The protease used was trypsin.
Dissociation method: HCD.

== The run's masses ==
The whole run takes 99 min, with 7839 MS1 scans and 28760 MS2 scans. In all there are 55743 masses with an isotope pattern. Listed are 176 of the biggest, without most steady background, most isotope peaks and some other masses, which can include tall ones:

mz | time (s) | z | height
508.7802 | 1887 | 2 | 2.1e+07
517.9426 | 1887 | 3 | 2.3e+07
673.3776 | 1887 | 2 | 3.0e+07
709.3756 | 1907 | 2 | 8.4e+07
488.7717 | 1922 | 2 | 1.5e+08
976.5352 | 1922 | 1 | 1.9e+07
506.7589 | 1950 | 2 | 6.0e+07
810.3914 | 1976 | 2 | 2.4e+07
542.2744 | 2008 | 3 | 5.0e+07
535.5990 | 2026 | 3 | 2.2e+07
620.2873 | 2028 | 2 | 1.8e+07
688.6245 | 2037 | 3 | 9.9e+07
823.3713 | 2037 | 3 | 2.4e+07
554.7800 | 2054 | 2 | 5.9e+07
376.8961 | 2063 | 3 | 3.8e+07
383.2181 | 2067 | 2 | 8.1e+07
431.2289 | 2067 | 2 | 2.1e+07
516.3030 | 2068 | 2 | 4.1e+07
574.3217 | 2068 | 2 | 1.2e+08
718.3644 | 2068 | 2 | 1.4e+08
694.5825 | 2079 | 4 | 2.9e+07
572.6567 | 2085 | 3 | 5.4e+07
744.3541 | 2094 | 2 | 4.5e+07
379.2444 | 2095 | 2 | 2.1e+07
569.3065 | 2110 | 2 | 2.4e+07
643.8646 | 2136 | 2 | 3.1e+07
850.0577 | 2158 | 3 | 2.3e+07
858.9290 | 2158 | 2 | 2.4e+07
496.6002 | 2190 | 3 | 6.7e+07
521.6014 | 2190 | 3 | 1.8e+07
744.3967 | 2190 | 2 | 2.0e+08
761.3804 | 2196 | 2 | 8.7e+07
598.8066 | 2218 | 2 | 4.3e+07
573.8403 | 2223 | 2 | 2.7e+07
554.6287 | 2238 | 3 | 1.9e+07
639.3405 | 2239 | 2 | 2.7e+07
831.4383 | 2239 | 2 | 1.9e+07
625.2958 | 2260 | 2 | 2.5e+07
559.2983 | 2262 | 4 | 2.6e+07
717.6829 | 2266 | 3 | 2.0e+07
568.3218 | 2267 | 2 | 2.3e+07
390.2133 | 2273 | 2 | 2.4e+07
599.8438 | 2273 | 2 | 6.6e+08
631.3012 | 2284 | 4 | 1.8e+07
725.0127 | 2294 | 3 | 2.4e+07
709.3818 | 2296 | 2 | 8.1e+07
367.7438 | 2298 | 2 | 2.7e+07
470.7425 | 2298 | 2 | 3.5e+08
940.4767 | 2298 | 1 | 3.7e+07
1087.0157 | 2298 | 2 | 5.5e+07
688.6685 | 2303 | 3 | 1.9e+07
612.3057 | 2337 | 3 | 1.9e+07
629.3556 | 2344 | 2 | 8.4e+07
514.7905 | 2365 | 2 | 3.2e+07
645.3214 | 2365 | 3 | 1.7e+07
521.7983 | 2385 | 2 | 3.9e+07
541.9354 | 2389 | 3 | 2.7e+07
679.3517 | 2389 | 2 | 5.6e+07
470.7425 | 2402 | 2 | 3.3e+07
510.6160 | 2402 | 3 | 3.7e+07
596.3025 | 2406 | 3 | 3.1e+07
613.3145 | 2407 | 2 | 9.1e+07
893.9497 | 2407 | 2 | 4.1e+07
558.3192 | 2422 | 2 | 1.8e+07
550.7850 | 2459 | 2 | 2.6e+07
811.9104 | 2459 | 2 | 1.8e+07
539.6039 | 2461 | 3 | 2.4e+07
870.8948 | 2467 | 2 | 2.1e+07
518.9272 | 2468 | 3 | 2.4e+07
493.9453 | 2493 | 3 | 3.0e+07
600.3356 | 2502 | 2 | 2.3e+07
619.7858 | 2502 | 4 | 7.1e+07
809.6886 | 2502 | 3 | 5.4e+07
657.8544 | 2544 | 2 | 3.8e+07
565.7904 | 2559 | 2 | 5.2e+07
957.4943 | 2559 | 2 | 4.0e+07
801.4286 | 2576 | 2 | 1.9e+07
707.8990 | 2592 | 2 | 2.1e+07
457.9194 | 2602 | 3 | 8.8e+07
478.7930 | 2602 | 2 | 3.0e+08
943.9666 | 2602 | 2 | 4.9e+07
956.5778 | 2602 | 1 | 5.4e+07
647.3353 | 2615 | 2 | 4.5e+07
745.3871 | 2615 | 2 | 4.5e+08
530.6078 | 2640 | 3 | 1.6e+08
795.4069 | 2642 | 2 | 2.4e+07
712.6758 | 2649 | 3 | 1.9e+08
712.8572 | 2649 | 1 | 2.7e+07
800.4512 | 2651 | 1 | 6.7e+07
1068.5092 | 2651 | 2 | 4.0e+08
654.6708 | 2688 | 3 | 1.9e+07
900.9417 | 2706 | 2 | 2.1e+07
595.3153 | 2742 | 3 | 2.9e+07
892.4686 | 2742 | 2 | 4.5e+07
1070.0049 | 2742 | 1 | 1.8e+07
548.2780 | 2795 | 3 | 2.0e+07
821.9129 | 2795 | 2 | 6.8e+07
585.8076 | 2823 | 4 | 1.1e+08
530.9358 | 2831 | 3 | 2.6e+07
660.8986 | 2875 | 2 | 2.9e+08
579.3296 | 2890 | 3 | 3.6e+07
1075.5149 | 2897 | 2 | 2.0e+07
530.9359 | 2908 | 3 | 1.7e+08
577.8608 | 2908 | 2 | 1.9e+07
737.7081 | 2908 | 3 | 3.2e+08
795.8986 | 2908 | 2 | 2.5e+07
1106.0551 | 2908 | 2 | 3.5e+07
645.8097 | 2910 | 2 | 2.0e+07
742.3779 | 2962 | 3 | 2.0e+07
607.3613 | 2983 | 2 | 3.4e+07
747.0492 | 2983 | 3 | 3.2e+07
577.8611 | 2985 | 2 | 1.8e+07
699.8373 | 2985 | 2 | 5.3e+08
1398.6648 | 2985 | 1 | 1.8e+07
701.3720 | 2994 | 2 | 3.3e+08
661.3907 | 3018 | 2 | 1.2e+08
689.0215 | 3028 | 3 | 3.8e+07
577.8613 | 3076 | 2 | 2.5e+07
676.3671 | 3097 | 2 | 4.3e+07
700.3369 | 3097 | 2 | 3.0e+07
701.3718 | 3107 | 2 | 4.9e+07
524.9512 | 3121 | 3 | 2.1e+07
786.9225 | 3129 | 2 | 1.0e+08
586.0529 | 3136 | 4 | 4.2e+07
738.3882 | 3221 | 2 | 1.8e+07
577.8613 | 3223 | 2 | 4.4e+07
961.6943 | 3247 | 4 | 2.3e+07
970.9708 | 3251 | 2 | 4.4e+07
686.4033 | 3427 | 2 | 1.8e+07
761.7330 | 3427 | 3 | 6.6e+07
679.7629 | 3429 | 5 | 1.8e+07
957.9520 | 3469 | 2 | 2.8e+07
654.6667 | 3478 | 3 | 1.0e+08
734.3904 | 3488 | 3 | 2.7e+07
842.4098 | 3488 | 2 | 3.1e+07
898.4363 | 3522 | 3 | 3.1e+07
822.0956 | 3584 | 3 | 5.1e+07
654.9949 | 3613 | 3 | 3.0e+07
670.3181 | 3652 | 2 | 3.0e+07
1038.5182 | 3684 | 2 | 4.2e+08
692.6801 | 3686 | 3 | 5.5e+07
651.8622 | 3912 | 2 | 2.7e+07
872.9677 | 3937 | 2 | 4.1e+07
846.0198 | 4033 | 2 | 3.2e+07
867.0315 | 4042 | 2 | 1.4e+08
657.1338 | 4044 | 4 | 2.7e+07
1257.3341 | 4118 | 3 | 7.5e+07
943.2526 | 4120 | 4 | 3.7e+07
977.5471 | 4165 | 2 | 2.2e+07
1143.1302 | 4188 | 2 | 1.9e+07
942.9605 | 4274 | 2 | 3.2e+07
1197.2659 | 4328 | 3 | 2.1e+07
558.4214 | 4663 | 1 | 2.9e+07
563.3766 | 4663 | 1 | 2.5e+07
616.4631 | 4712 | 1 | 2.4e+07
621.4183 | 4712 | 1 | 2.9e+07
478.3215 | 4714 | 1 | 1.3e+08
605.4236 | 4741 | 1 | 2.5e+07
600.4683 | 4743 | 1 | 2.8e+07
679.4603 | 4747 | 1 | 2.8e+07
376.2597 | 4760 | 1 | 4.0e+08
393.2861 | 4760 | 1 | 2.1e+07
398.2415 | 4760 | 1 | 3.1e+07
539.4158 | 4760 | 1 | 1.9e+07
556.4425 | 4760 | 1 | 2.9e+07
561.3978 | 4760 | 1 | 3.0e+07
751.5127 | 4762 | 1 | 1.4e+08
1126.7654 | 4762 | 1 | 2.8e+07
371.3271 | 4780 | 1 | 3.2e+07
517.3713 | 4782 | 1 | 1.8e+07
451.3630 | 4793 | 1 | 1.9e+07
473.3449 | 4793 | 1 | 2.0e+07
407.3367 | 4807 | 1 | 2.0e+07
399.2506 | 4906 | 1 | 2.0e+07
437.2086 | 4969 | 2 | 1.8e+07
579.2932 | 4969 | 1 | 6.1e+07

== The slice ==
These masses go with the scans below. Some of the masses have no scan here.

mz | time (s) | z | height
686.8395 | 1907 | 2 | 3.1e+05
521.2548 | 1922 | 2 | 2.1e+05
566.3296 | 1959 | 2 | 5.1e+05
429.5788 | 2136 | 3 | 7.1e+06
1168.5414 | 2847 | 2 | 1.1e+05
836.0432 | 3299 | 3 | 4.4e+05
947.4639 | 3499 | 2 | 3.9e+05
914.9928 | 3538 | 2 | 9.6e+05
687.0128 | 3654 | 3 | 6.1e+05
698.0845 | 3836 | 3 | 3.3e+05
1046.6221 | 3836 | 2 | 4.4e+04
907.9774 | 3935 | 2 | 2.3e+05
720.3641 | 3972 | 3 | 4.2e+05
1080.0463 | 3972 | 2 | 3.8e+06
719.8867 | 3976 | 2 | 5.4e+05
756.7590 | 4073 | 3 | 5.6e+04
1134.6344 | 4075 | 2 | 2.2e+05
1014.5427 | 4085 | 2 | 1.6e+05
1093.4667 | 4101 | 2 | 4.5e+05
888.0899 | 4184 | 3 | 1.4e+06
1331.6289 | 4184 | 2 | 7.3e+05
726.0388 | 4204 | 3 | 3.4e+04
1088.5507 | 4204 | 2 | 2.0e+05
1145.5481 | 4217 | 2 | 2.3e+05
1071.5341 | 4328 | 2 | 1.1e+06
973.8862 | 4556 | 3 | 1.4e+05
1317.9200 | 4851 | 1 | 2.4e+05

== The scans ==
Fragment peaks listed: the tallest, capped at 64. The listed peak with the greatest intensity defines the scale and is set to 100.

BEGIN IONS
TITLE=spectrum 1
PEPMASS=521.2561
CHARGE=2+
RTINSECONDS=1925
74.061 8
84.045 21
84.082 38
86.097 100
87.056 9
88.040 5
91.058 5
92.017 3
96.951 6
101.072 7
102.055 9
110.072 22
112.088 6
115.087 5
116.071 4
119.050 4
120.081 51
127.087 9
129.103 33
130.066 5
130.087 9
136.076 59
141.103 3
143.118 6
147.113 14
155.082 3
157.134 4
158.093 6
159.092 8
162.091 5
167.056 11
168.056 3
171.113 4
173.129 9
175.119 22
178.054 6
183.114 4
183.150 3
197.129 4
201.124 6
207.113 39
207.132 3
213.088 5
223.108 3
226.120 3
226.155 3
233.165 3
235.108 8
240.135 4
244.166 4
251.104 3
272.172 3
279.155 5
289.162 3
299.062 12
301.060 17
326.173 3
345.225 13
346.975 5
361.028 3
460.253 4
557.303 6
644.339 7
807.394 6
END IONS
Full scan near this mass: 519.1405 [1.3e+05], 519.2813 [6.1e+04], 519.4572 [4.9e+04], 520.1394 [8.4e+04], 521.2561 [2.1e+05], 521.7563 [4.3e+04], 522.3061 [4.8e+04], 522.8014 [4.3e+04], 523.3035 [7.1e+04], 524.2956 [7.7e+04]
Shortlist:
- SFYSPDLGR (0.99)
Annotated peaks:
| m/z | ion |
|---|---|
| 86.097 | Imm-L/I |
| 88.040 | Imm-D |
| 112.088 | Imm-R-17 |
| 120.081 | Imm-F |
| 136.076 | Imm-Y |
| 143.118 | LG-28 internal |
| 158.093 | y1-17 |
| 171.113 | LG internal |
| 175.119 | y1 |
| 207.113 | a2 |
| 213.088 | PD internal |
| 223.108 | YS-28 internal |
| 235.108 | b2 |
| 251.104 | YS internal |
| 279.155 | y5^2 |
| 326.173 | PDL internal |
| 345.225 | y3 |
| 460.253 | y4 |
| 557.303 | y5 |
| 644.339 | y6 |
| 807.394 | y7 |

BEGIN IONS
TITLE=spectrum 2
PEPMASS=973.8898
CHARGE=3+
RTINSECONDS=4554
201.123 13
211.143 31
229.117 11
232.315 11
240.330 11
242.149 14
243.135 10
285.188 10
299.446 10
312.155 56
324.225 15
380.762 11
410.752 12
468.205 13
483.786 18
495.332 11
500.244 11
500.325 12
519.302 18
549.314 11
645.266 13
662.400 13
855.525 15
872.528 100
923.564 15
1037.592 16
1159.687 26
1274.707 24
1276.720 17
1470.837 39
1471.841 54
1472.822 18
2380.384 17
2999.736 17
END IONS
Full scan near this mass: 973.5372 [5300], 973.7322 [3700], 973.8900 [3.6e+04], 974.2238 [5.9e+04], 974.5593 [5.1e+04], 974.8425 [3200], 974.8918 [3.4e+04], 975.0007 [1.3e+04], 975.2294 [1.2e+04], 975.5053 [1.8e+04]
Shortlist: no confident match

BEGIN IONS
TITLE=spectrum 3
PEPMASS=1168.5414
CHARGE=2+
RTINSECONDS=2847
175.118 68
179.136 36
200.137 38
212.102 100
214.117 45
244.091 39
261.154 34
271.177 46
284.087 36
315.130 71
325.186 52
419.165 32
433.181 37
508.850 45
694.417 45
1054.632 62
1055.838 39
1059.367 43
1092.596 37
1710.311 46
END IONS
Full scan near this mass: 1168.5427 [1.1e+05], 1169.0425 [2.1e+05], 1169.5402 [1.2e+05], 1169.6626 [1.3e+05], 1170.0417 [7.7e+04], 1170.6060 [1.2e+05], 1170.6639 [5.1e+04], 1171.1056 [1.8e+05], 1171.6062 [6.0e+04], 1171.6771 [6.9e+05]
Shortlist: not identified

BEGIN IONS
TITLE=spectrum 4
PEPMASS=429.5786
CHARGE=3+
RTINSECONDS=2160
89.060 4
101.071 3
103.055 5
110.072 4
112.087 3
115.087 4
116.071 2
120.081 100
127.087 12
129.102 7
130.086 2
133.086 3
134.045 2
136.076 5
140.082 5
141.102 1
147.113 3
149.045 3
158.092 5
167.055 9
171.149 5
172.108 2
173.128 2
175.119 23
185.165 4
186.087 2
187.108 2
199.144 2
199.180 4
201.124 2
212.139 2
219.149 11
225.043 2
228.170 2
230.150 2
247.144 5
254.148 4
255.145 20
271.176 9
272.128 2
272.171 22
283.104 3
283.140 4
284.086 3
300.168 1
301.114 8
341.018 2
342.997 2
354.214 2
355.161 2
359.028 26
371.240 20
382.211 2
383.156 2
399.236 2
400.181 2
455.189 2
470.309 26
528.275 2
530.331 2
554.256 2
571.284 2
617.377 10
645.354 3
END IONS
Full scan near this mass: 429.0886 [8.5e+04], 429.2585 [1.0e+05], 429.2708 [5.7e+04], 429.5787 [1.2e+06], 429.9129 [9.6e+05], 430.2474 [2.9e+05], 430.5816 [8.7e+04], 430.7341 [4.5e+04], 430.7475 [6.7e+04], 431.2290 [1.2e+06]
Shortlist:
- VGNPTGYKVVPR (0.60)
Annotated peaks:
| m/z | ion |
|---|---|
| 112.087 | Imm-R-17 |
| 129.102 | a2 |
| 136.076 | Imm-Y |
| 158.092 | y1-17 |
| 175.119 | y1 |
| 255.145 | y2-17 |
| 272.171 | y2 |
| 354.214 | y3-17 |
| 371.240 | y3 |
| 470.309 | y4 |

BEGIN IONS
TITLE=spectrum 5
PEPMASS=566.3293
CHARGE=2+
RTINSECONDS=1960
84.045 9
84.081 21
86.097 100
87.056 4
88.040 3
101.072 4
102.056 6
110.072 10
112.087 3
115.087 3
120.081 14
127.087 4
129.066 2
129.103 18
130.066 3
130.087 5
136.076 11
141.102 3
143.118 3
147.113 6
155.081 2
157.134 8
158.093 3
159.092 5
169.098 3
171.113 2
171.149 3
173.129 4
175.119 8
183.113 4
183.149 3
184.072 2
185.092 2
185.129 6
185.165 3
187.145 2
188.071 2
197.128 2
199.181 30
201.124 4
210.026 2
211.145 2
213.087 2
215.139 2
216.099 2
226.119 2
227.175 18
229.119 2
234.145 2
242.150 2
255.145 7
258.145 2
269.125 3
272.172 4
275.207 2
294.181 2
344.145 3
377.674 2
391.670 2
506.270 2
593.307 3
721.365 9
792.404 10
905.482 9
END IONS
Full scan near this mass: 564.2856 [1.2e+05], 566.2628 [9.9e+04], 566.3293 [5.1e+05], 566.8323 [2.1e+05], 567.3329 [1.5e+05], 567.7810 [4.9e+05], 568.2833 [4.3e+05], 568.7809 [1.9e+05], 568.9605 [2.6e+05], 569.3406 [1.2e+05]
Shortlist:
- LIIAGASAYPR (0.99)
Annotated peaks:
| m/z | ion |
|---|---|
| 86.097 | Imm-L/I |
| 101.072 | AG-28 internal |
| 112.087 | Imm-R-17 |
| 129.066 | AG internal |
| 136.076 | Imm-Y |
| 157.134 | IA-28 internal |
| 158.093 | y1-17 |
| 175.119 | y1 |
| 185.129 | IA internal |
| 199.181 | a2 |
| 216.099 | GAS internal |
| 227.175 | b2 |
| 242.150 | IAG internal |
| 255.145 | y2-17 |
| 272.172 | y2 |
| 506.270 | y4 |
| 593.307 | y5 |
| 721.365 | y7 |
| 792.404 | y8 |
| 905.482 | y9 |

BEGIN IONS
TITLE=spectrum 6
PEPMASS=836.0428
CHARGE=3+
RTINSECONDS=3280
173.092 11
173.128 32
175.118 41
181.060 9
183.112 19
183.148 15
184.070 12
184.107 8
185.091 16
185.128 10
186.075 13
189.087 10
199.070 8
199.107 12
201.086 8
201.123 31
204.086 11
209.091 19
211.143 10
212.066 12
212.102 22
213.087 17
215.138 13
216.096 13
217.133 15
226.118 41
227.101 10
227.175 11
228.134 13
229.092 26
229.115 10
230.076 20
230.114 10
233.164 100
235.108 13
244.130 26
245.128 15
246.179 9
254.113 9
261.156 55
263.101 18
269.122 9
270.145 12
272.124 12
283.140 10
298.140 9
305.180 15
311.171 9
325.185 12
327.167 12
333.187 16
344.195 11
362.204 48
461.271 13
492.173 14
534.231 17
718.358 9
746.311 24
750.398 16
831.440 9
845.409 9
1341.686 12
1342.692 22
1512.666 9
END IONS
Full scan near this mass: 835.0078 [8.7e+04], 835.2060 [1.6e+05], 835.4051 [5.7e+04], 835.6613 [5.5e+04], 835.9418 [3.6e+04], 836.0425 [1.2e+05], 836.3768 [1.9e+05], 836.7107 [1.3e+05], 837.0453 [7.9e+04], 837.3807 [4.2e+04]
Shortlist:
- IFDNDPDFRDDYGWTSTVTNK (0.80)
Annotated peaks:
| m/z | ion |
|---|---|
| 173.092 | y3-17^2 |
| 233.164 | a2 |
| 244.130 | y2-17 |
| 261.156 | b2 |
| 325.185 | y6^2 |
| 344.195 | y3-18 |
| 362.204 | y3 |
| 461.271 | y4 |
| 492.173 | FDND internal |
| 534.231 | DFRD internal |
| 746.311 | PDFRDD internal |
| 750.398 | y7 |
| 845.409 | y14^2 |

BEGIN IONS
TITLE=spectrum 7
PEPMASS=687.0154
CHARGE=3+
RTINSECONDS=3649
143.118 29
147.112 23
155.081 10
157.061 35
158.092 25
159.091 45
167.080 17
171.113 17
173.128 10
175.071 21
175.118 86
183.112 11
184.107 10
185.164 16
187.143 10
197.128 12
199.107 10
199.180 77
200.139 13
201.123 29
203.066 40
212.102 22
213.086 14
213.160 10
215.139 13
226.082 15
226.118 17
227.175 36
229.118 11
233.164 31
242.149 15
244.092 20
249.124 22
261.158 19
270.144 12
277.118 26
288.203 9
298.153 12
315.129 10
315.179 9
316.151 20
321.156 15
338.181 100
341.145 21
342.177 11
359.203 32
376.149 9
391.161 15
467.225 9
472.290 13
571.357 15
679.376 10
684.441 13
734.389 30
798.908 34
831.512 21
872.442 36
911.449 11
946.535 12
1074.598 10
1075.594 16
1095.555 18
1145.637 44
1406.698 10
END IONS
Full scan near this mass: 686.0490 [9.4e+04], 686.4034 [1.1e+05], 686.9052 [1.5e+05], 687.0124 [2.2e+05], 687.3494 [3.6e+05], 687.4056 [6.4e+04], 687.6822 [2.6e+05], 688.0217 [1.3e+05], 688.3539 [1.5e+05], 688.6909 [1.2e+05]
Shortlist:
- SDLFENLQNYRLVEYR (0.99)
Annotated peaks:
| m/z | ion |
|---|---|
| 158.092 | y1-17 |
| 175.071 | a2 |
| 175.118 | y1 |
| 203.066 | b2 |
| 316.151 | b3 |
| 321.156 | y2-17 |
| 338.181 | y2 |
| 391.161 | FEN internal |
| 467.225 | y3 |
| 679.376 | y5 |
| 734.389 | y11^2 |
| 798.908 | y12^2 |
| 872.442 | y13^2 |
| 1095.555 | y8-17 |

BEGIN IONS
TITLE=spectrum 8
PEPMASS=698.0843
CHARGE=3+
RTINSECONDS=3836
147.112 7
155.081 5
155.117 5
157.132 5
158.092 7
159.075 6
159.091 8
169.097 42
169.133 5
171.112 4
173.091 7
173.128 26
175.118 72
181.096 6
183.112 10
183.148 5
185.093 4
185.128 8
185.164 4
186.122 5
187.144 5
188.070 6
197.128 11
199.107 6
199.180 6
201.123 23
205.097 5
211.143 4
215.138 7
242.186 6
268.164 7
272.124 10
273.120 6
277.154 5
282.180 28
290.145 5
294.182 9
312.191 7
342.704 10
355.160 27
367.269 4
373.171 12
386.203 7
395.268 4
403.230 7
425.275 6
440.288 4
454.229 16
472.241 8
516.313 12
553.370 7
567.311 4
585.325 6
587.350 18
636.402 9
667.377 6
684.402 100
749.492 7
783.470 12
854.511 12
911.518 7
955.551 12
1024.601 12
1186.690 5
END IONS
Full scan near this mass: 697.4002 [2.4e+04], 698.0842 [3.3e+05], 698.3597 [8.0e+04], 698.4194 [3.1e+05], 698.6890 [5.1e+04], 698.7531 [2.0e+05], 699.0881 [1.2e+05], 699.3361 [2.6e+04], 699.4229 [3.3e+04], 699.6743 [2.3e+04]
Shortlist:
- GDVTVLKPTLLTAVPAIIDR (0.99)
Annotated peaks:
| m/z | ion |
|---|---|
| 155.081 | TA-18 internal |
| 157.132 | AI-28 internal |
| 158.092 | y1-17 |
| 169.097 | PA internal |
| 169.133 | VP-28 internal |
| 171.112 | AV internal |
| 173.091 | TA internal |
| 173.128 | VT-28 internal |
| 175.118 | y1 |
| 181.096 | PT-18 internal |
| 183.112 | VT-18 internal |
| 185.128 | AI internal |
| 187.144 | TL-28 internal |
| 197.128 | VP internal |
| 199.107 | PT internal |
| 201.123 | VT internal |
| 215.138 | TL internal |
| 242.186 | LK internal |
| 268.164 | AVP internal |
| 272.124 | b3 |
| 273.120 | y2-17 |
| 282.180 | PAI internal |
| 290.145 | y2 |
| 294.182 | y5^2 |
| 312.191 | PTL internal |
| 342.704 | y6^2 |
| 355.160 | b4-18 |
| 373.171 | b4 |
| 386.203 | y3-17 |
| 403.230 | y3 |
| 425.275 | PTLL internal |
| 440.288 | LKPT internal |
| 454.229 | b5-18 |
| 472.241 | b5 |
| 516.313 | y4 |
| 567.311 | b6-18 |
| 585.325 | b6 |
| 587.350 | y5 |
| 667.377 | y6-17 |
| 684.402 | y6 |
| 783.470 | y7 |
| 854.511 | y8 |
| 911.518 | b9 |
| 955.551 | y9 |
| 1024.601 | b10 |

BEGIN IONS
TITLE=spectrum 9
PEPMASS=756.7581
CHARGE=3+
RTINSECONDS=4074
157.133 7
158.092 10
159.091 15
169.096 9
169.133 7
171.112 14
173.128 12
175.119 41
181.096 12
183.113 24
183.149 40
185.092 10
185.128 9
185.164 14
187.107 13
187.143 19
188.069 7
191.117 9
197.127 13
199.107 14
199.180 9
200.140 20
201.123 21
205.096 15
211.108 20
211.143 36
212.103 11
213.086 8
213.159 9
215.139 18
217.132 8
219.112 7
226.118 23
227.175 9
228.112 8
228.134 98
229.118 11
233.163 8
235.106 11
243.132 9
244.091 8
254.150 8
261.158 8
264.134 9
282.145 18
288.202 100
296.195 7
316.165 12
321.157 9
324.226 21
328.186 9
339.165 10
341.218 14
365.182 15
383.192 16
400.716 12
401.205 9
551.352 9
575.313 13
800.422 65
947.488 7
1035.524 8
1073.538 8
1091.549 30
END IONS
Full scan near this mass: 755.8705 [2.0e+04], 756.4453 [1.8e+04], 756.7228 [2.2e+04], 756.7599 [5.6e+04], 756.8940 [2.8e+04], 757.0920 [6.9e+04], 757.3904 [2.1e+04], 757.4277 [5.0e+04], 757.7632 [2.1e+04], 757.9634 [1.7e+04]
Shortlist:
- LNLPILPTTTIGSFPQTADLR (0.90)
Annotated peaks:
| m/z | ion |
|---|---|
| 158.092 | y1-17 |
| 171.112 | IG internal |
| 175.119 | y1 |
| 181.096 | PT-18 internal |
| 183.149 | LP-28 internal |
| 187.143 | TI-28 internal |
| 197.127 | TI-18 internal |
| 199.107 | PT internal |
| 199.180 | IL-28 internal |
| 200.140 | a2 |
| 201.123 | DL-28 internal |
| 211.108 | b2-17 |
| 211.143 | LP internal |
| 215.139 | TI internal |
| 226.118 | PQ internal |
| 227.175 | IL internal |
| 228.134 | b2 |
| 229.118 | DL internal |
| 235.106 | SF internal |
| 288.202 | y2 |
| 324.226 | LPI internal |
| 341.218 | b3 |
| 400.716 | y7^2 |
| 551.352 | b5 |
| 575.313 | y5 |
| 800.422 | y7 |
| 947.488 | y8 |
| 1073.538 | y10-18 |
| 1091.549 | y10 |

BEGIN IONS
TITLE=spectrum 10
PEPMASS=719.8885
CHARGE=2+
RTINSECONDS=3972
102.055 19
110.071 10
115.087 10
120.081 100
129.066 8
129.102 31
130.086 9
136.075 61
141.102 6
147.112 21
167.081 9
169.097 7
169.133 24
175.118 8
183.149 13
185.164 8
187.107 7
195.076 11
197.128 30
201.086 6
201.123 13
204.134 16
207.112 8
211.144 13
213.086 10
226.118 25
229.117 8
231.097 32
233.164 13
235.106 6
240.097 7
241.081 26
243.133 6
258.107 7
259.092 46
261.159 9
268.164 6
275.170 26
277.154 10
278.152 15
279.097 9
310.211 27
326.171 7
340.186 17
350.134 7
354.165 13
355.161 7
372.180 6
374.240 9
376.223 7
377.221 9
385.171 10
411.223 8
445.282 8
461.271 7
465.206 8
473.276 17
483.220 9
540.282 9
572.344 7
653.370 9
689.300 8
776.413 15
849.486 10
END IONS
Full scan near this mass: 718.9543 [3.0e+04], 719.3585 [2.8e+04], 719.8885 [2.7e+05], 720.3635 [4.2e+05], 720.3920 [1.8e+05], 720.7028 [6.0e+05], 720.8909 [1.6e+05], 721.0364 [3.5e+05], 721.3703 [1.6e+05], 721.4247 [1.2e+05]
Shortlist:
- EELFAPVLYVMK (0.99)
Annotated peaks:
| m/z | ion |
|---|---|
| 102.055 | a1 |
| 120.081 | Imm-F |
| 129.102 | y1-18 |
| 130.086 | y1-17 |
| 136.075 | Imm-Y |
| 141.102 | AP-28 internal |
| 147.112 | y1 |
| 169.097 | AP internal |
| 169.133 | PV-28 internal |
| 197.128 | PV internal |
| 231.097 | a2 |
| 233.164 | LF-28 internal |
| 241.081 | b2-18 |
| 243.133 | EL internal |
| 259.092 | b2 |
| 261.159 | LF internal |
| 268.164 | APV internal |
| 277.154 | LY internal |
| 278.152 | y2 |
| 310.211 | PVL internal |
| 354.165 | b3-18 |
| 372.180 | b3 |
| 376.223 | VLY internal |
| 377.221 | y3 |
| 473.276 | PVLY internal |
| 540.282 | y4 |
| 572.344 | PVLYV internal |
| 653.370 | y5 |
| 849.486 | y7 |
Looks chimeric with: QEPQPLEAYDLVSDLSVAGK (3+), giving y2 204.134, b2 258.107, y3 275.170, b3 355.161, y4 374.240, y5 461.271, b4 483.220, y8 776.413

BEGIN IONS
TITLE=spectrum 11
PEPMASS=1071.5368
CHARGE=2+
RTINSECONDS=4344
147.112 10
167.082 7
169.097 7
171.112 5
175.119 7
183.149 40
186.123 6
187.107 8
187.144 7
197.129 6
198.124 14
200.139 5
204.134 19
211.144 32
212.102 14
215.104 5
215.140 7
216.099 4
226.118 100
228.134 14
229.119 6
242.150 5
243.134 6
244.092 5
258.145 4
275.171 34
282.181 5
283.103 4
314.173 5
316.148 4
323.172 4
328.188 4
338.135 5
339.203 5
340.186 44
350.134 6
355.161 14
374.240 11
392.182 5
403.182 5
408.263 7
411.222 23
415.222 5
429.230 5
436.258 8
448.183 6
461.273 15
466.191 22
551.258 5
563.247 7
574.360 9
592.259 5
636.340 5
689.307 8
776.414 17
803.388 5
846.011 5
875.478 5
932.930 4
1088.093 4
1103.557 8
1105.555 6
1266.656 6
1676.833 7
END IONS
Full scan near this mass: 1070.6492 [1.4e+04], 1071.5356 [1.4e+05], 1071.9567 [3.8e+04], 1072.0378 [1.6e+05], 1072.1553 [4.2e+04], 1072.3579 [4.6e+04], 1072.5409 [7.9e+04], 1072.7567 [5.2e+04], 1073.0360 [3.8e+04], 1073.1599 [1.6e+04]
Shortlist:
- [Gln->pyro-Glu]-QEPQPLEAYDLVSDLSVAGK (0.99)
Annotated peaks:
| m/z | ion |
|---|---|
| 147.112 | y1 |
| 186.123 | y2-18 |
| 187.107 | y2-17 |
| 204.134 | y2 |
| 228.134 | VAG internal |
| 258.145 | y3-17 |
| 275.171 | y3 |
| 314.173 | LEA internal |
| 316.148 | SDL internal |
| 323.172 | PQP internal |
| 328.188 | DLV internal |
| 338.135 | b3 |
| 339.203 | QPL internal |
| 340.186 | PLE internal |
| 350.134 | AYD internal |
| 355.161 | EPQ internal |
| 374.240 | y4 |
| 392.182 | YDL internal |
| 403.182 | SDLS internal |
| 411.222 | PLEA internal |
| 415.222 | DLVS internal |
| 436.258 | PQPL internal |
| 448.183 | b4-18 |
| 461.273 | y5 |
| 466.191 | b4 |
| 563.247 | b5 |
| 574.360 | y6 |
| 776.414 | y8 |
| 875.478 | y9 |
| 1266.656 | y12 |

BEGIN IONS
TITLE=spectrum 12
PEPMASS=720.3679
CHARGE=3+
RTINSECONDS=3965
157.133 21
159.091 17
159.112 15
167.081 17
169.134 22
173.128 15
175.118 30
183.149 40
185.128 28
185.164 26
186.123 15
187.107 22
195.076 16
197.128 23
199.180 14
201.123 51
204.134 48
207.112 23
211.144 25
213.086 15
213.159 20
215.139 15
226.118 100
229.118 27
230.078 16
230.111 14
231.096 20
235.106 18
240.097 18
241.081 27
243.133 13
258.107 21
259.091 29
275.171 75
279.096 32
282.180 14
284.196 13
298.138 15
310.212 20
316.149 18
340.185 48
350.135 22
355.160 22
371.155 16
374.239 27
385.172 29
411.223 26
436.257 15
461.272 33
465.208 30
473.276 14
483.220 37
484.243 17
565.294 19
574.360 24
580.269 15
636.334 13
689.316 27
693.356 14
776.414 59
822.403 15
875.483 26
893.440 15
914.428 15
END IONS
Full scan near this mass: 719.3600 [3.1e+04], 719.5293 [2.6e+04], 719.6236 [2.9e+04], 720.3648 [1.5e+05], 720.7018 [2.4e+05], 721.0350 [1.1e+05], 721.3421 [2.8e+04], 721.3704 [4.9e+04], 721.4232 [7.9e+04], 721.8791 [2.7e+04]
Against scan 11, the neutral mass is about 17.02 Da heavier. Shared peaks include scan 11's y2, y3, y4, y5, y6, y8 and y9. Shifted by that mass: scan 11's b3 to 355.160, b4 to 483.220, b5 to 580.269.
Shortlist:
- QEPQPLEAYDLVSDLSVAGK (0.99)
Annotated peaks:
| m/z | ion |
|---|---|
| 186.123 | y2-18 |
| 187.107 | y2-17 |
| 204.134 | y2 |
| 230.111 | a2 |
| 240.097 | b2-18 |
| 241.081 | b2-17 |
| 258.107 | b2 |
| 275.171 | y3 |
| 298.138 | SDL-18 internal |
| 316.149 | SDL internal |
| 340.185 | PLE internal |
| 350.135 | AYD internal |
| 355.160 | b3 |
| 374.239 | y4 |
| 411.223 | PLEA internal |
| 436.257 | PQPL internal |
| 461.272 | y5 |
| 465.208 | b4-18 |
| 483.220 | b4 |
| 565.294 | PQPLE internal |
| 574.360 | y6 |
| 580.269 | b5 |
| 636.334 | PQPLEA internal |
| 689.316 | PLEAYD internal |
| 693.356 | b6 |
| 776.414 | y8 |
| 822.403 | b7 |
| 875.483 | y9 |
| 893.440 | b8 |

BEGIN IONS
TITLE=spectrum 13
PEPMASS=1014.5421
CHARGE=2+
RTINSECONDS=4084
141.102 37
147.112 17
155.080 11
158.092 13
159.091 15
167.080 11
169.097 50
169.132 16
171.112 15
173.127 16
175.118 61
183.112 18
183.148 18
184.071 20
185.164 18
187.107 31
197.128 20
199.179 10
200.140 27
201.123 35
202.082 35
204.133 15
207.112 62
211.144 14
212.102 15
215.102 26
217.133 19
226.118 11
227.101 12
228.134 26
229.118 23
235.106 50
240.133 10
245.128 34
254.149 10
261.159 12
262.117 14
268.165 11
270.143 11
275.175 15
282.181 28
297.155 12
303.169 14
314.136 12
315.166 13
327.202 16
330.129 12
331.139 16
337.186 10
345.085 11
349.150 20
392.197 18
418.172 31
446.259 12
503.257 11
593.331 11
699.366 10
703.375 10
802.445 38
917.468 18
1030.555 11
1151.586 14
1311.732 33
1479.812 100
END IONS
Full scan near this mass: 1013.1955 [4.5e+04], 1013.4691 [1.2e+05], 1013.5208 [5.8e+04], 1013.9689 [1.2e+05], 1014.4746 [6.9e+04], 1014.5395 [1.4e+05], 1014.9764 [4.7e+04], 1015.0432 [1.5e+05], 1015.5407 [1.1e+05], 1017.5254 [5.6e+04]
Shortlist:
- SFNSLPAPALLDVASIAADR (0.90)
Annotated peaks:
| m/z | ion |
|---|---|
| 158.092 | y1-17 |
| 175.118 | y1 |
| 207.112 | a2 |
| 235.106 | b2 |
| 240.133 | APA internal |
| 282.181 | LPA internal |
| 297.155 | NSL-18 internal |
| 315.166 | NSL internal |
| 331.139 | b3-18 |
| 337.186 | PAPA internal |
| 349.150 | b3 |
| 418.172 | b4-18 |
| 703.375 | y7 |
| 802.445 | y8 |
| 917.468 | y9 |
| 1030.555 | y10 |
| 1311.732 | y13 |
| 1479.812 | y15 |

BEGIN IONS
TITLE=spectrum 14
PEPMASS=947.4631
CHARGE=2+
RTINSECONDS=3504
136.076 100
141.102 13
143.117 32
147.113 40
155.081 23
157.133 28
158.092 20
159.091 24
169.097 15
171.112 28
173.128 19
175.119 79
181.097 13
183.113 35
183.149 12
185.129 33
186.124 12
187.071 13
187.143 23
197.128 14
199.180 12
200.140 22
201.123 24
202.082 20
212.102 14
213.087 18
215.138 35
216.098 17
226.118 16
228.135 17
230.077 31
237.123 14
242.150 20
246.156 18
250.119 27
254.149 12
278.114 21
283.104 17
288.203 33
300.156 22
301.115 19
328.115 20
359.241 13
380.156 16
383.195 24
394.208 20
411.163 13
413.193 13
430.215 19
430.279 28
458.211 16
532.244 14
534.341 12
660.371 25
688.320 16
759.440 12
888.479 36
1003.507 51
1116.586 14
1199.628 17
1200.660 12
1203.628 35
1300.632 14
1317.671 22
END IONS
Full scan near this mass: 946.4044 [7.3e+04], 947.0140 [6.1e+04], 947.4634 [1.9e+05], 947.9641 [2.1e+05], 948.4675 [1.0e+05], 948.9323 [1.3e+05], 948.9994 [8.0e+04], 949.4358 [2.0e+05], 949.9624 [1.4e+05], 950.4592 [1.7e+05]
Shortlist:
- IADNYNSIDEVTEALAR (0.99)
Annotated peaks:
| m/z | ion |
|---|---|
| 136.076 | Imm-Y |
| 157.133 | a2 |
| 158.092 | y1-17 |
| 175.119 | y1 |
| 185.129 | b2 |
| 246.156 | y2 |
| 300.156 | b3 |
| 301.115 | ADN internal |
| 359.241 | y3 |
| 430.279 | y4 |
| 660.371 | y6 |
| 759.440 | y7 |
| 888.479 | y8 |
| 1003.507 | y9 |
| 1116.586 | y10 |
| 1203.628 | y11 |
| 1300.632 | y12-17 |
| 1317.671 | y12 |

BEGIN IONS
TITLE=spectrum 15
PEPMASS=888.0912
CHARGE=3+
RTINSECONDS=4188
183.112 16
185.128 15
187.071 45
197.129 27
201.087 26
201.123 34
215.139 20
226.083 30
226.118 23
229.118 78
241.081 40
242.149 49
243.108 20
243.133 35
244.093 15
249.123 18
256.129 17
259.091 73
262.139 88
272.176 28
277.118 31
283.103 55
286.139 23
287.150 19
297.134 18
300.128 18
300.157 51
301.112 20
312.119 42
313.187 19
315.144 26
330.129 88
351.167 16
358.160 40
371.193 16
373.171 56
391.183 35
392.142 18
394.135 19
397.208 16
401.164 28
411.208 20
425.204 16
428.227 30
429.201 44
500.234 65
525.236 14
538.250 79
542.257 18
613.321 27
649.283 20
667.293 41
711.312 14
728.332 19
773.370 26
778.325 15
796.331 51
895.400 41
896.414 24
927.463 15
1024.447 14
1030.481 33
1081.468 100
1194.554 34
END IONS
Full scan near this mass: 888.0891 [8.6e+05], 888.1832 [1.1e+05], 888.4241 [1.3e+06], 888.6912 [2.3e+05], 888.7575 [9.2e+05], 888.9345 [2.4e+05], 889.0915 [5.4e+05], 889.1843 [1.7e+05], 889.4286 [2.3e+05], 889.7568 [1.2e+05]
Shortlist:
- AVEEAIQWLEGNQLGEVEEFEDK (0.99)
Annotated peaks:
| m/z | ion |
|---|---|
| 262.139 | y2 |
| 283.103 | EGN-18 internal |
| 286.139 | GEV internal |
| 300.128 | GNQ internal |
| 300.157 | b3 |
| 301.112 | EGN internal |
| 312.119 | EEA-18 internal |
| 313.187 | AIQ internal |
| 330.129 | EEA internal |
| 358.160 | VEE internal |
| 373.171 | y3-18 |
| 391.183 | y3 |
| 392.142 | FED internal |
| 428.227 | IQW internal |
| 429.201 | b4 |
| 500.234 | b5 |
| 538.250 | y4 |
| 613.321 | b6 |
| 649.283 | y5-18 |
| 667.293 | y5 |
| 778.325 | y6-18 |
| 796.331 | y6 |
| 895.400 | y7 |
| 927.463 | b8 |
| 1024.447 | y8 |
| 1081.468 | y9 |
| 1194.554 | y10 |

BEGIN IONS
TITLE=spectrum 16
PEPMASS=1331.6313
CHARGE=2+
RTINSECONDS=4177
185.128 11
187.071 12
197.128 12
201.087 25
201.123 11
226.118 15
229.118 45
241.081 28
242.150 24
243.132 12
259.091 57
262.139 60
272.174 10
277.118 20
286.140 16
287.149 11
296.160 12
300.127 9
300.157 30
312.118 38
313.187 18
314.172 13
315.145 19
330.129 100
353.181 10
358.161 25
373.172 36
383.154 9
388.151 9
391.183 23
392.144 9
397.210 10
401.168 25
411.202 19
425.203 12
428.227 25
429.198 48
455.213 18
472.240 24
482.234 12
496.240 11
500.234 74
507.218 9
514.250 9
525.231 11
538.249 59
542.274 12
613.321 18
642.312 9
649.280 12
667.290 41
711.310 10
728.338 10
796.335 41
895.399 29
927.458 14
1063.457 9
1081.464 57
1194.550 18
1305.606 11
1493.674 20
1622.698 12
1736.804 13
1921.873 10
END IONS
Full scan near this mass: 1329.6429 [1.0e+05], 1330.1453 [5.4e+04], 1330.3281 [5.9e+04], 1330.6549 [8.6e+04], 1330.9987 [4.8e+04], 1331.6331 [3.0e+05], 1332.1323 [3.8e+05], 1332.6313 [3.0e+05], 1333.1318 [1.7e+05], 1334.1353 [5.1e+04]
The same neutral mass as scan 15, in a different charge state and at about the same time. The peaks in common include that scan's y2, y3, y4, y5, y6, y7, y9 and y10.
Shortlist:
- AVEEAIQWLEGNQLGEVEEFEDK (0.99)
Annotated peaks:
| m/z | ion |
|---|---|
| 185.128 | AI internal |
| 187.071 | EG internal |
| 201.087 | EA internal |
| 201.123 | VE-28 internal |
| 229.118 | VE internal |
| 241.081 | EE-18 internal |
| 242.150 | IQ internal |
| 243.132 | LE internal |
| 259.091 | EE internal |
| 262.139 | y2 |
| 277.118 | EF internal |
| 286.140 | GEV internal |
| 287.149 | QW-28 internal |
| 296.160 | EAI-18 internal |
| 300.127 | GNQ internal |
| 300.157 | b3 |
| 312.118 | EEA-18 internal |
| 313.187 | AIQ internal |
| 314.172 | EAI internal |
| 315.145 | QW internal |
| 330.129 | EEA internal |
| 358.161 | VEE internal |
| 373.172 | y3-18 |
| 391.183 | y3 |
| 392.144 | FED internal |
| 428.227 | IQW internal |
| 429.198 | b4 |
| 472.240 | a5 |
| 500.234 | b5 |
| 538.249 | y4 |
| 613.321 | b6 |
| 649.280 | y5-18 |
| 667.290 | y5 |
| 796.335 | y6 |
| 895.399 | y7 |
| 927.458 | b8 |
| 1063.457 | y9-18 |
| 1081.464 | y9 |
| 1194.550 | y10 |
| 1493.674 | y13 |
| 1622.698 | y14 |
| 1921.873 | y16 |

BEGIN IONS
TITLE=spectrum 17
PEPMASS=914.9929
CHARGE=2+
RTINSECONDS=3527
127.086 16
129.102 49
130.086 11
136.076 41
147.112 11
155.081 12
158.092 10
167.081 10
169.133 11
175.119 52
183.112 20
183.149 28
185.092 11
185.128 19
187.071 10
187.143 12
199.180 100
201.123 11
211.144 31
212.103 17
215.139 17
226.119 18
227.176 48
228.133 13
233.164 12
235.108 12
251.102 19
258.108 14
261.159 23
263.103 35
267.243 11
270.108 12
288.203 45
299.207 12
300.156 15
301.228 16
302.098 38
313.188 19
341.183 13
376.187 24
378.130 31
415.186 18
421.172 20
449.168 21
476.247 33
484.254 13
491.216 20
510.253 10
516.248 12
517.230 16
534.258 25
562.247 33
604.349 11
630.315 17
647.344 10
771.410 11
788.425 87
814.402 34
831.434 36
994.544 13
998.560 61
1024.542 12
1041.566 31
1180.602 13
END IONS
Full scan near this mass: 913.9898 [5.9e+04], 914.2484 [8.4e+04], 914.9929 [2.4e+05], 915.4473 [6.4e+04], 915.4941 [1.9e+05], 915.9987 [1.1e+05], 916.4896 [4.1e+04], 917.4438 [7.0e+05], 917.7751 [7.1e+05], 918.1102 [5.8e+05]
Shortlist:
- LIADDFLPLPSK[Carbamyl]GNTGK (0.40)
Annotated peaks:
| m/z | ion |
|---|---|
| 129.102 | y1-18 |
| 130.086 | y1-17 |
| 147.112 | y1 |
| 199.180 | a2 |
| 227.176 | b2 |
| 300.156 | IAD internal |
| 302.098 | ADD internal |
| 376.187 | DFL internal |
| 378.130 | DDF internal |
| 415.186 | IADD internal |
| 449.168 | ADDF internal |
| 476.247 | y5 |
| 491.216 | DDFL internal |
| 510.253 | b5-18 |
| 630.315 | y6-17 |
| 647.344 | y6 |
| 788.425 | b7 |
| 814.402 | y8-17 |
| 831.434 | y8 |
| 998.560 | b9 |
| 1024.542 | y10-17 |
| 1041.566 | y10 |

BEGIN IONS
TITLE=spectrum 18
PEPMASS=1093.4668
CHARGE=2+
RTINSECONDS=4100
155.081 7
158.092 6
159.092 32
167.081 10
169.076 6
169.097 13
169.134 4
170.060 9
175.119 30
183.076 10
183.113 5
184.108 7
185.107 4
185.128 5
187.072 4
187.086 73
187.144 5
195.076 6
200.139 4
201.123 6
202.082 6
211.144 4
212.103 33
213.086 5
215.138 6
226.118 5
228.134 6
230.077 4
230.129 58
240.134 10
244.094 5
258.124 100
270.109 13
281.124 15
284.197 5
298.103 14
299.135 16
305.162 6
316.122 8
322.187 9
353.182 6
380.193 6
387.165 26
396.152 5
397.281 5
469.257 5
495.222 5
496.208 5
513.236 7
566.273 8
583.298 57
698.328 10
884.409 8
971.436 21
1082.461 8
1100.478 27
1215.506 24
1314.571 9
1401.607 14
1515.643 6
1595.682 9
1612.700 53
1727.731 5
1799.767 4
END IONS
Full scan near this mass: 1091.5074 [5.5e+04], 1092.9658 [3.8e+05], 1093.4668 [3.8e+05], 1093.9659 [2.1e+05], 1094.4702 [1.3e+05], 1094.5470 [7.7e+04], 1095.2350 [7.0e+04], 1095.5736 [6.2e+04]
Shortlist:
- AWEADPNSVDESWDNFFR via the M+1 peak (0.90)
Annotated peaks:
| m/z | ion |
|---|---|
| 158.092 | y1-17 |
| 159.092 | Imm-W |
| 175.119 | y1 |
| 184.108 | PN-28 internal |
| 187.072 | AD internal |
| 202.082 | NS internal |
| 212.103 | PN internal |
| 213.086 | DP internal |
| 230.077 | DN internal |
| 230.129 | a2 |
| 258.124 | b2 |
| 281.124 | PNS-18 internal |
| 299.135 | PNS internal |
| 305.162 | y2-17 |
| 322.187 | y2 |
| 387.165 | b3 |
| 469.257 | y3 |
| 566.273 | y4-17 |
| 583.298 | y4 |
| 698.328 | y5 |
| 884.409 | y6 |
| 971.436 | y7 |
| 1082.461 | y8-18 |
| 1100.478 | y8 |
| 1215.506 | y9 |
| 1314.571 | y10 |
| 1401.607 | y11 |
| 1515.643 | y12 |
| 1595.682 | y13-17 |
| 1612.700 | y13 |
| 1727.731 | y14 |

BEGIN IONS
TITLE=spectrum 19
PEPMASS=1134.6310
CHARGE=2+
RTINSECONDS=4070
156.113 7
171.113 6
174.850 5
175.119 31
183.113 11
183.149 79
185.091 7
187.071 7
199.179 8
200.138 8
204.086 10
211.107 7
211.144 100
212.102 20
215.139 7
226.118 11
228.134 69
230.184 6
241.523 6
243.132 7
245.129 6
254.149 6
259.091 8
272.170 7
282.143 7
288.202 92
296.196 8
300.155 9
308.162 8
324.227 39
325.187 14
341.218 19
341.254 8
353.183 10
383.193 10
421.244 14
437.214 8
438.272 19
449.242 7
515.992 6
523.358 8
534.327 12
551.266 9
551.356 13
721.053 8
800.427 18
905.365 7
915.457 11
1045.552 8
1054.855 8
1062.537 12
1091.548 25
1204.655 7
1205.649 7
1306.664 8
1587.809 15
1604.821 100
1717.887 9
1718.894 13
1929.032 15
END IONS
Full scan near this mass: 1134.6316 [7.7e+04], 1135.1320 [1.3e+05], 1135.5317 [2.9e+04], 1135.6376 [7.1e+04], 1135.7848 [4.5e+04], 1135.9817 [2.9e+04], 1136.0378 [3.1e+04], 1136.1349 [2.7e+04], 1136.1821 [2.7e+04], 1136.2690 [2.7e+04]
The same neutral mass as scan 9, at another charge and at about the same time. Shared peaks include that scan's b2, b3, b5, y1, y2, y7 and y10.
Shortlist:
- LNLPILPTTTIGSFPQTADLR (0.99)
Annotated peaks:
| m/z | ion |
|---|---|
| 171.113 | IG internal |
| 175.119 | y1 |
| 183.149 | LP-28 internal |
| 187.071 | AD internal |
| 200.138 | a2 |
| 211.107 | b2-17 |
| 211.144 | LP internal |
| 215.139 | TI internal |
| 226.118 | PQ internal |
| 228.134 | b2 |
| 245.129 | FP internal |
| 282.143 | PTT-18 internal |
| 288.202 | y2 |
| 300.155 | PTT internal |
| 324.227 | LPI internal |
| 325.187 | NLP internal |
| 341.218 | b3 |
| 421.244 | b4-17 |
| 438.272 | b4 |
| 523.358 | a5 |
| 534.327 | b5-17 |
| 551.356 | b5 |
| 800.427 | y7 |
| 1091.548 | y10 |
| 1587.809 | y15-17 |
| 1604.821 | y15 |
| 1717.887 | y16 |
| 1718.894 | y16+i |

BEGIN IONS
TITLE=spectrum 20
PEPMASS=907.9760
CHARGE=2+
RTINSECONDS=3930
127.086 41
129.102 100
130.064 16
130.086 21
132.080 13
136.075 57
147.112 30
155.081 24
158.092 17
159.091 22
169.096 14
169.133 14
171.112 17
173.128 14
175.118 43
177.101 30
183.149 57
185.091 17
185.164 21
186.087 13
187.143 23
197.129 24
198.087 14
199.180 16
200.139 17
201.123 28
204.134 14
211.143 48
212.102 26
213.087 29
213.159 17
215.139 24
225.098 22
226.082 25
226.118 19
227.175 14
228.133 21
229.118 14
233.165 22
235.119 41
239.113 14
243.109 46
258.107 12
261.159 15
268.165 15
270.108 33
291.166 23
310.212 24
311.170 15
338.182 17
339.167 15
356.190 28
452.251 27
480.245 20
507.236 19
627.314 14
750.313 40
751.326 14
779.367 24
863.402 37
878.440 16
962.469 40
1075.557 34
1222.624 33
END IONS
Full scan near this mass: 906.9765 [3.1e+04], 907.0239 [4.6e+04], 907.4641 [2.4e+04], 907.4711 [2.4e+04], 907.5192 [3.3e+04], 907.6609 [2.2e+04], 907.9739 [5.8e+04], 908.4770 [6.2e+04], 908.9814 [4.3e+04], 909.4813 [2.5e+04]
Shortlist:
- IPDGPIFLVIGGEGTC[Propionamide]R (0.70)
Annotated peaks:
| m/z | ion |
|---|---|
| 158.092 | y1-17 |
| 175.118 | y1 |
| 183.149 | a2 |
| 211.143 | b2 |
| 228.133 | IGG internal |
| 268.165 | GPI internal |
| 270.108 | PDG internal |
| 452.251 | a5 |
| 480.245 | b5 |
| 507.236 | y4 |
| 627.314 | PDGPIF internal |
| 750.313 | y7 |
| 863.402 | y8 |
| 962.469 | y9 |
| 1075.557 | y10 |
| 1222.624 | y11 |

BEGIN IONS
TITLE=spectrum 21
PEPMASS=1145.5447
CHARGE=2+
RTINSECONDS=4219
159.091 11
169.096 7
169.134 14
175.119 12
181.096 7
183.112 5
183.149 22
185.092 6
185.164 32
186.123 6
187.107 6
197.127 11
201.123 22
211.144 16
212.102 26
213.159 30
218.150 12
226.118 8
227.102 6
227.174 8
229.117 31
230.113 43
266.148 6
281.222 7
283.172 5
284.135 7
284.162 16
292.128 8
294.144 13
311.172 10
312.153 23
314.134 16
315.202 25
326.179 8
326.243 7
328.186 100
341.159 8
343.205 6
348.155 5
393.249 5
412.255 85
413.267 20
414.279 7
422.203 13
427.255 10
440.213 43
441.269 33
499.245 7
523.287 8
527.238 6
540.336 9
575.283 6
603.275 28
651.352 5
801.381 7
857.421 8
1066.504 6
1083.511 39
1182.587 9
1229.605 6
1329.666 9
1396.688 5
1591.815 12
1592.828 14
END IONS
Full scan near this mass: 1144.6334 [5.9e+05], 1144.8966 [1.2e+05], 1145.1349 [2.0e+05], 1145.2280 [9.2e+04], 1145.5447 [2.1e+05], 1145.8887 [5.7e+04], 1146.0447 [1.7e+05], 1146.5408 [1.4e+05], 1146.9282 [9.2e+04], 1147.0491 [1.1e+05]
Shortlist:
- [Gln->pyro-Glu]-QVTQYISEEPWGWYQPPAK (0.90)
Annotated peaks:
| m/z | ion |
|---|---|
| 159.091 | Imm-W |
| 183.112 | a2 |
| 201.123 | y2-17 |
| 218.150 | y2 |
| 266.148 | PPA internal |
| 284.162 | a3 |
| 294.144 | b3-18 |
| 312.153 | b3 |
| 315.202 | y3 |
| 341.159 | PWG internal |
| 412.255 | y4 |
| 422.203 | b4-18 |
| 440.213 | b4 |
| 523.287 | y5-17 |
| 527.238 | PWGW internal |
| 575.283 | a5 |
| 603.275 | b5 |
| 1229.605 | y10 |

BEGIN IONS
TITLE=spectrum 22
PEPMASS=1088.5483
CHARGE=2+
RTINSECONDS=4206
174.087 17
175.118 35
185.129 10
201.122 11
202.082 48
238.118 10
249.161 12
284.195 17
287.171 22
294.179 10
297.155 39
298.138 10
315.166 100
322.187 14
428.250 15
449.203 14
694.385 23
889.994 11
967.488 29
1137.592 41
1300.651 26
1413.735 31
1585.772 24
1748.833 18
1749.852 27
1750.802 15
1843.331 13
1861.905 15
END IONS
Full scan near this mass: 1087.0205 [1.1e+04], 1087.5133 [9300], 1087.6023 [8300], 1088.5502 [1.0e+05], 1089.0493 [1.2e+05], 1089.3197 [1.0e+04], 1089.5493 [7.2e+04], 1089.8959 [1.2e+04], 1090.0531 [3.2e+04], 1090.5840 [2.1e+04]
Shortlist:
- NSLLYGDLYGIGSEASTIFR (0.99)
Annotated peaks:
| m/z | ion |
|---|---|
| 174.087 | a2 |
| 175.118 | y1 |
| 201.122 | SL internal |
| 202.082 | b2 |
| 287.171 | a3 |
| 297.155 | b3-18 |
| 298.138 | b3-17 |
| 315.166 | b3 |
| 322.187 | y2 |
| 428.250 | b4 |
| 449.203 | LYGD internal |
| 694.385 | y6 |
| 967.488 | y9 |
| 1137.592 | y11 |
| 1300.651 | y12 |
| 1413.735 | y13 |
| 1585.772 | y15 |
| 1748.833 | y16 |
| 1861.905 | y17 |

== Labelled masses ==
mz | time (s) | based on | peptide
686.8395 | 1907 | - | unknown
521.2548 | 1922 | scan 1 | SFYSPDLGR
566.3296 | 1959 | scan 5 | LIIAGASAYPR
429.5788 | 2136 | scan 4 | VGNPTGYKVVPR (uncertain)
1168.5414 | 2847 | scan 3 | unknown
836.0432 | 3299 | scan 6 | IFDNDPDFRDDYGWTSTVTNK (uncertain)
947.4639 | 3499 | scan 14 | IADNYNSIDEVTEALAR
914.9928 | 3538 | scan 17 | LIADDFLPLPSK[Carbamyl]GNTGK (only a guess)
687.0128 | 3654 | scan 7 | SDLFENLQNYRLVEYR
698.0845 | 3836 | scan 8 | GDVTVLKPTLLTAVPAIIDR
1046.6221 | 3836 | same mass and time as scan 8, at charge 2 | GDVTVLKPTLLTAVPAIIDR
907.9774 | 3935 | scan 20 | IPDGPIFLVIGGEGTC[Propionamide]R (uncertain)
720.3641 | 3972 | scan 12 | QEPQPLEAYDLVSDLSVAGK
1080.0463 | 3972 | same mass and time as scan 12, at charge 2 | QEPQPLEAYDLVSDLSVAGK
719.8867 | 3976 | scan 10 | EELFAPVLYVMK
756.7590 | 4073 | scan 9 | LNLPILPTTTIGSFPQTADLR
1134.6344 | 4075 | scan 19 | LNLPILPTTTIGSFPQTADLR
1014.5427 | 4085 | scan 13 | SFNSLPAPALLDVASIAADR
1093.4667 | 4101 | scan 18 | AWEADPNSVDESWDNFFR via the M+1 peak
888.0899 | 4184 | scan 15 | AVEEAIQWLEGNQLGEVEEFEDK
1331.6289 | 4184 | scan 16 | AVEEAIQWLEGNQLGEVEEFEDK
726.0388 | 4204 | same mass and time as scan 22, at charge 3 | NSLLYGDLYGIGSEASTIFR
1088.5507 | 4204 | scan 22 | NSLLYGDLYGIGSEASTIFR
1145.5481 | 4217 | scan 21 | [Gln->pyro-Glu]-QVTQYISEEPWGWYQPPAK
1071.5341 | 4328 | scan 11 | [Gln->pyro-Glu]-QEPQPLEAYDLVSDLSVAGK
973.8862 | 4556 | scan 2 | unknown
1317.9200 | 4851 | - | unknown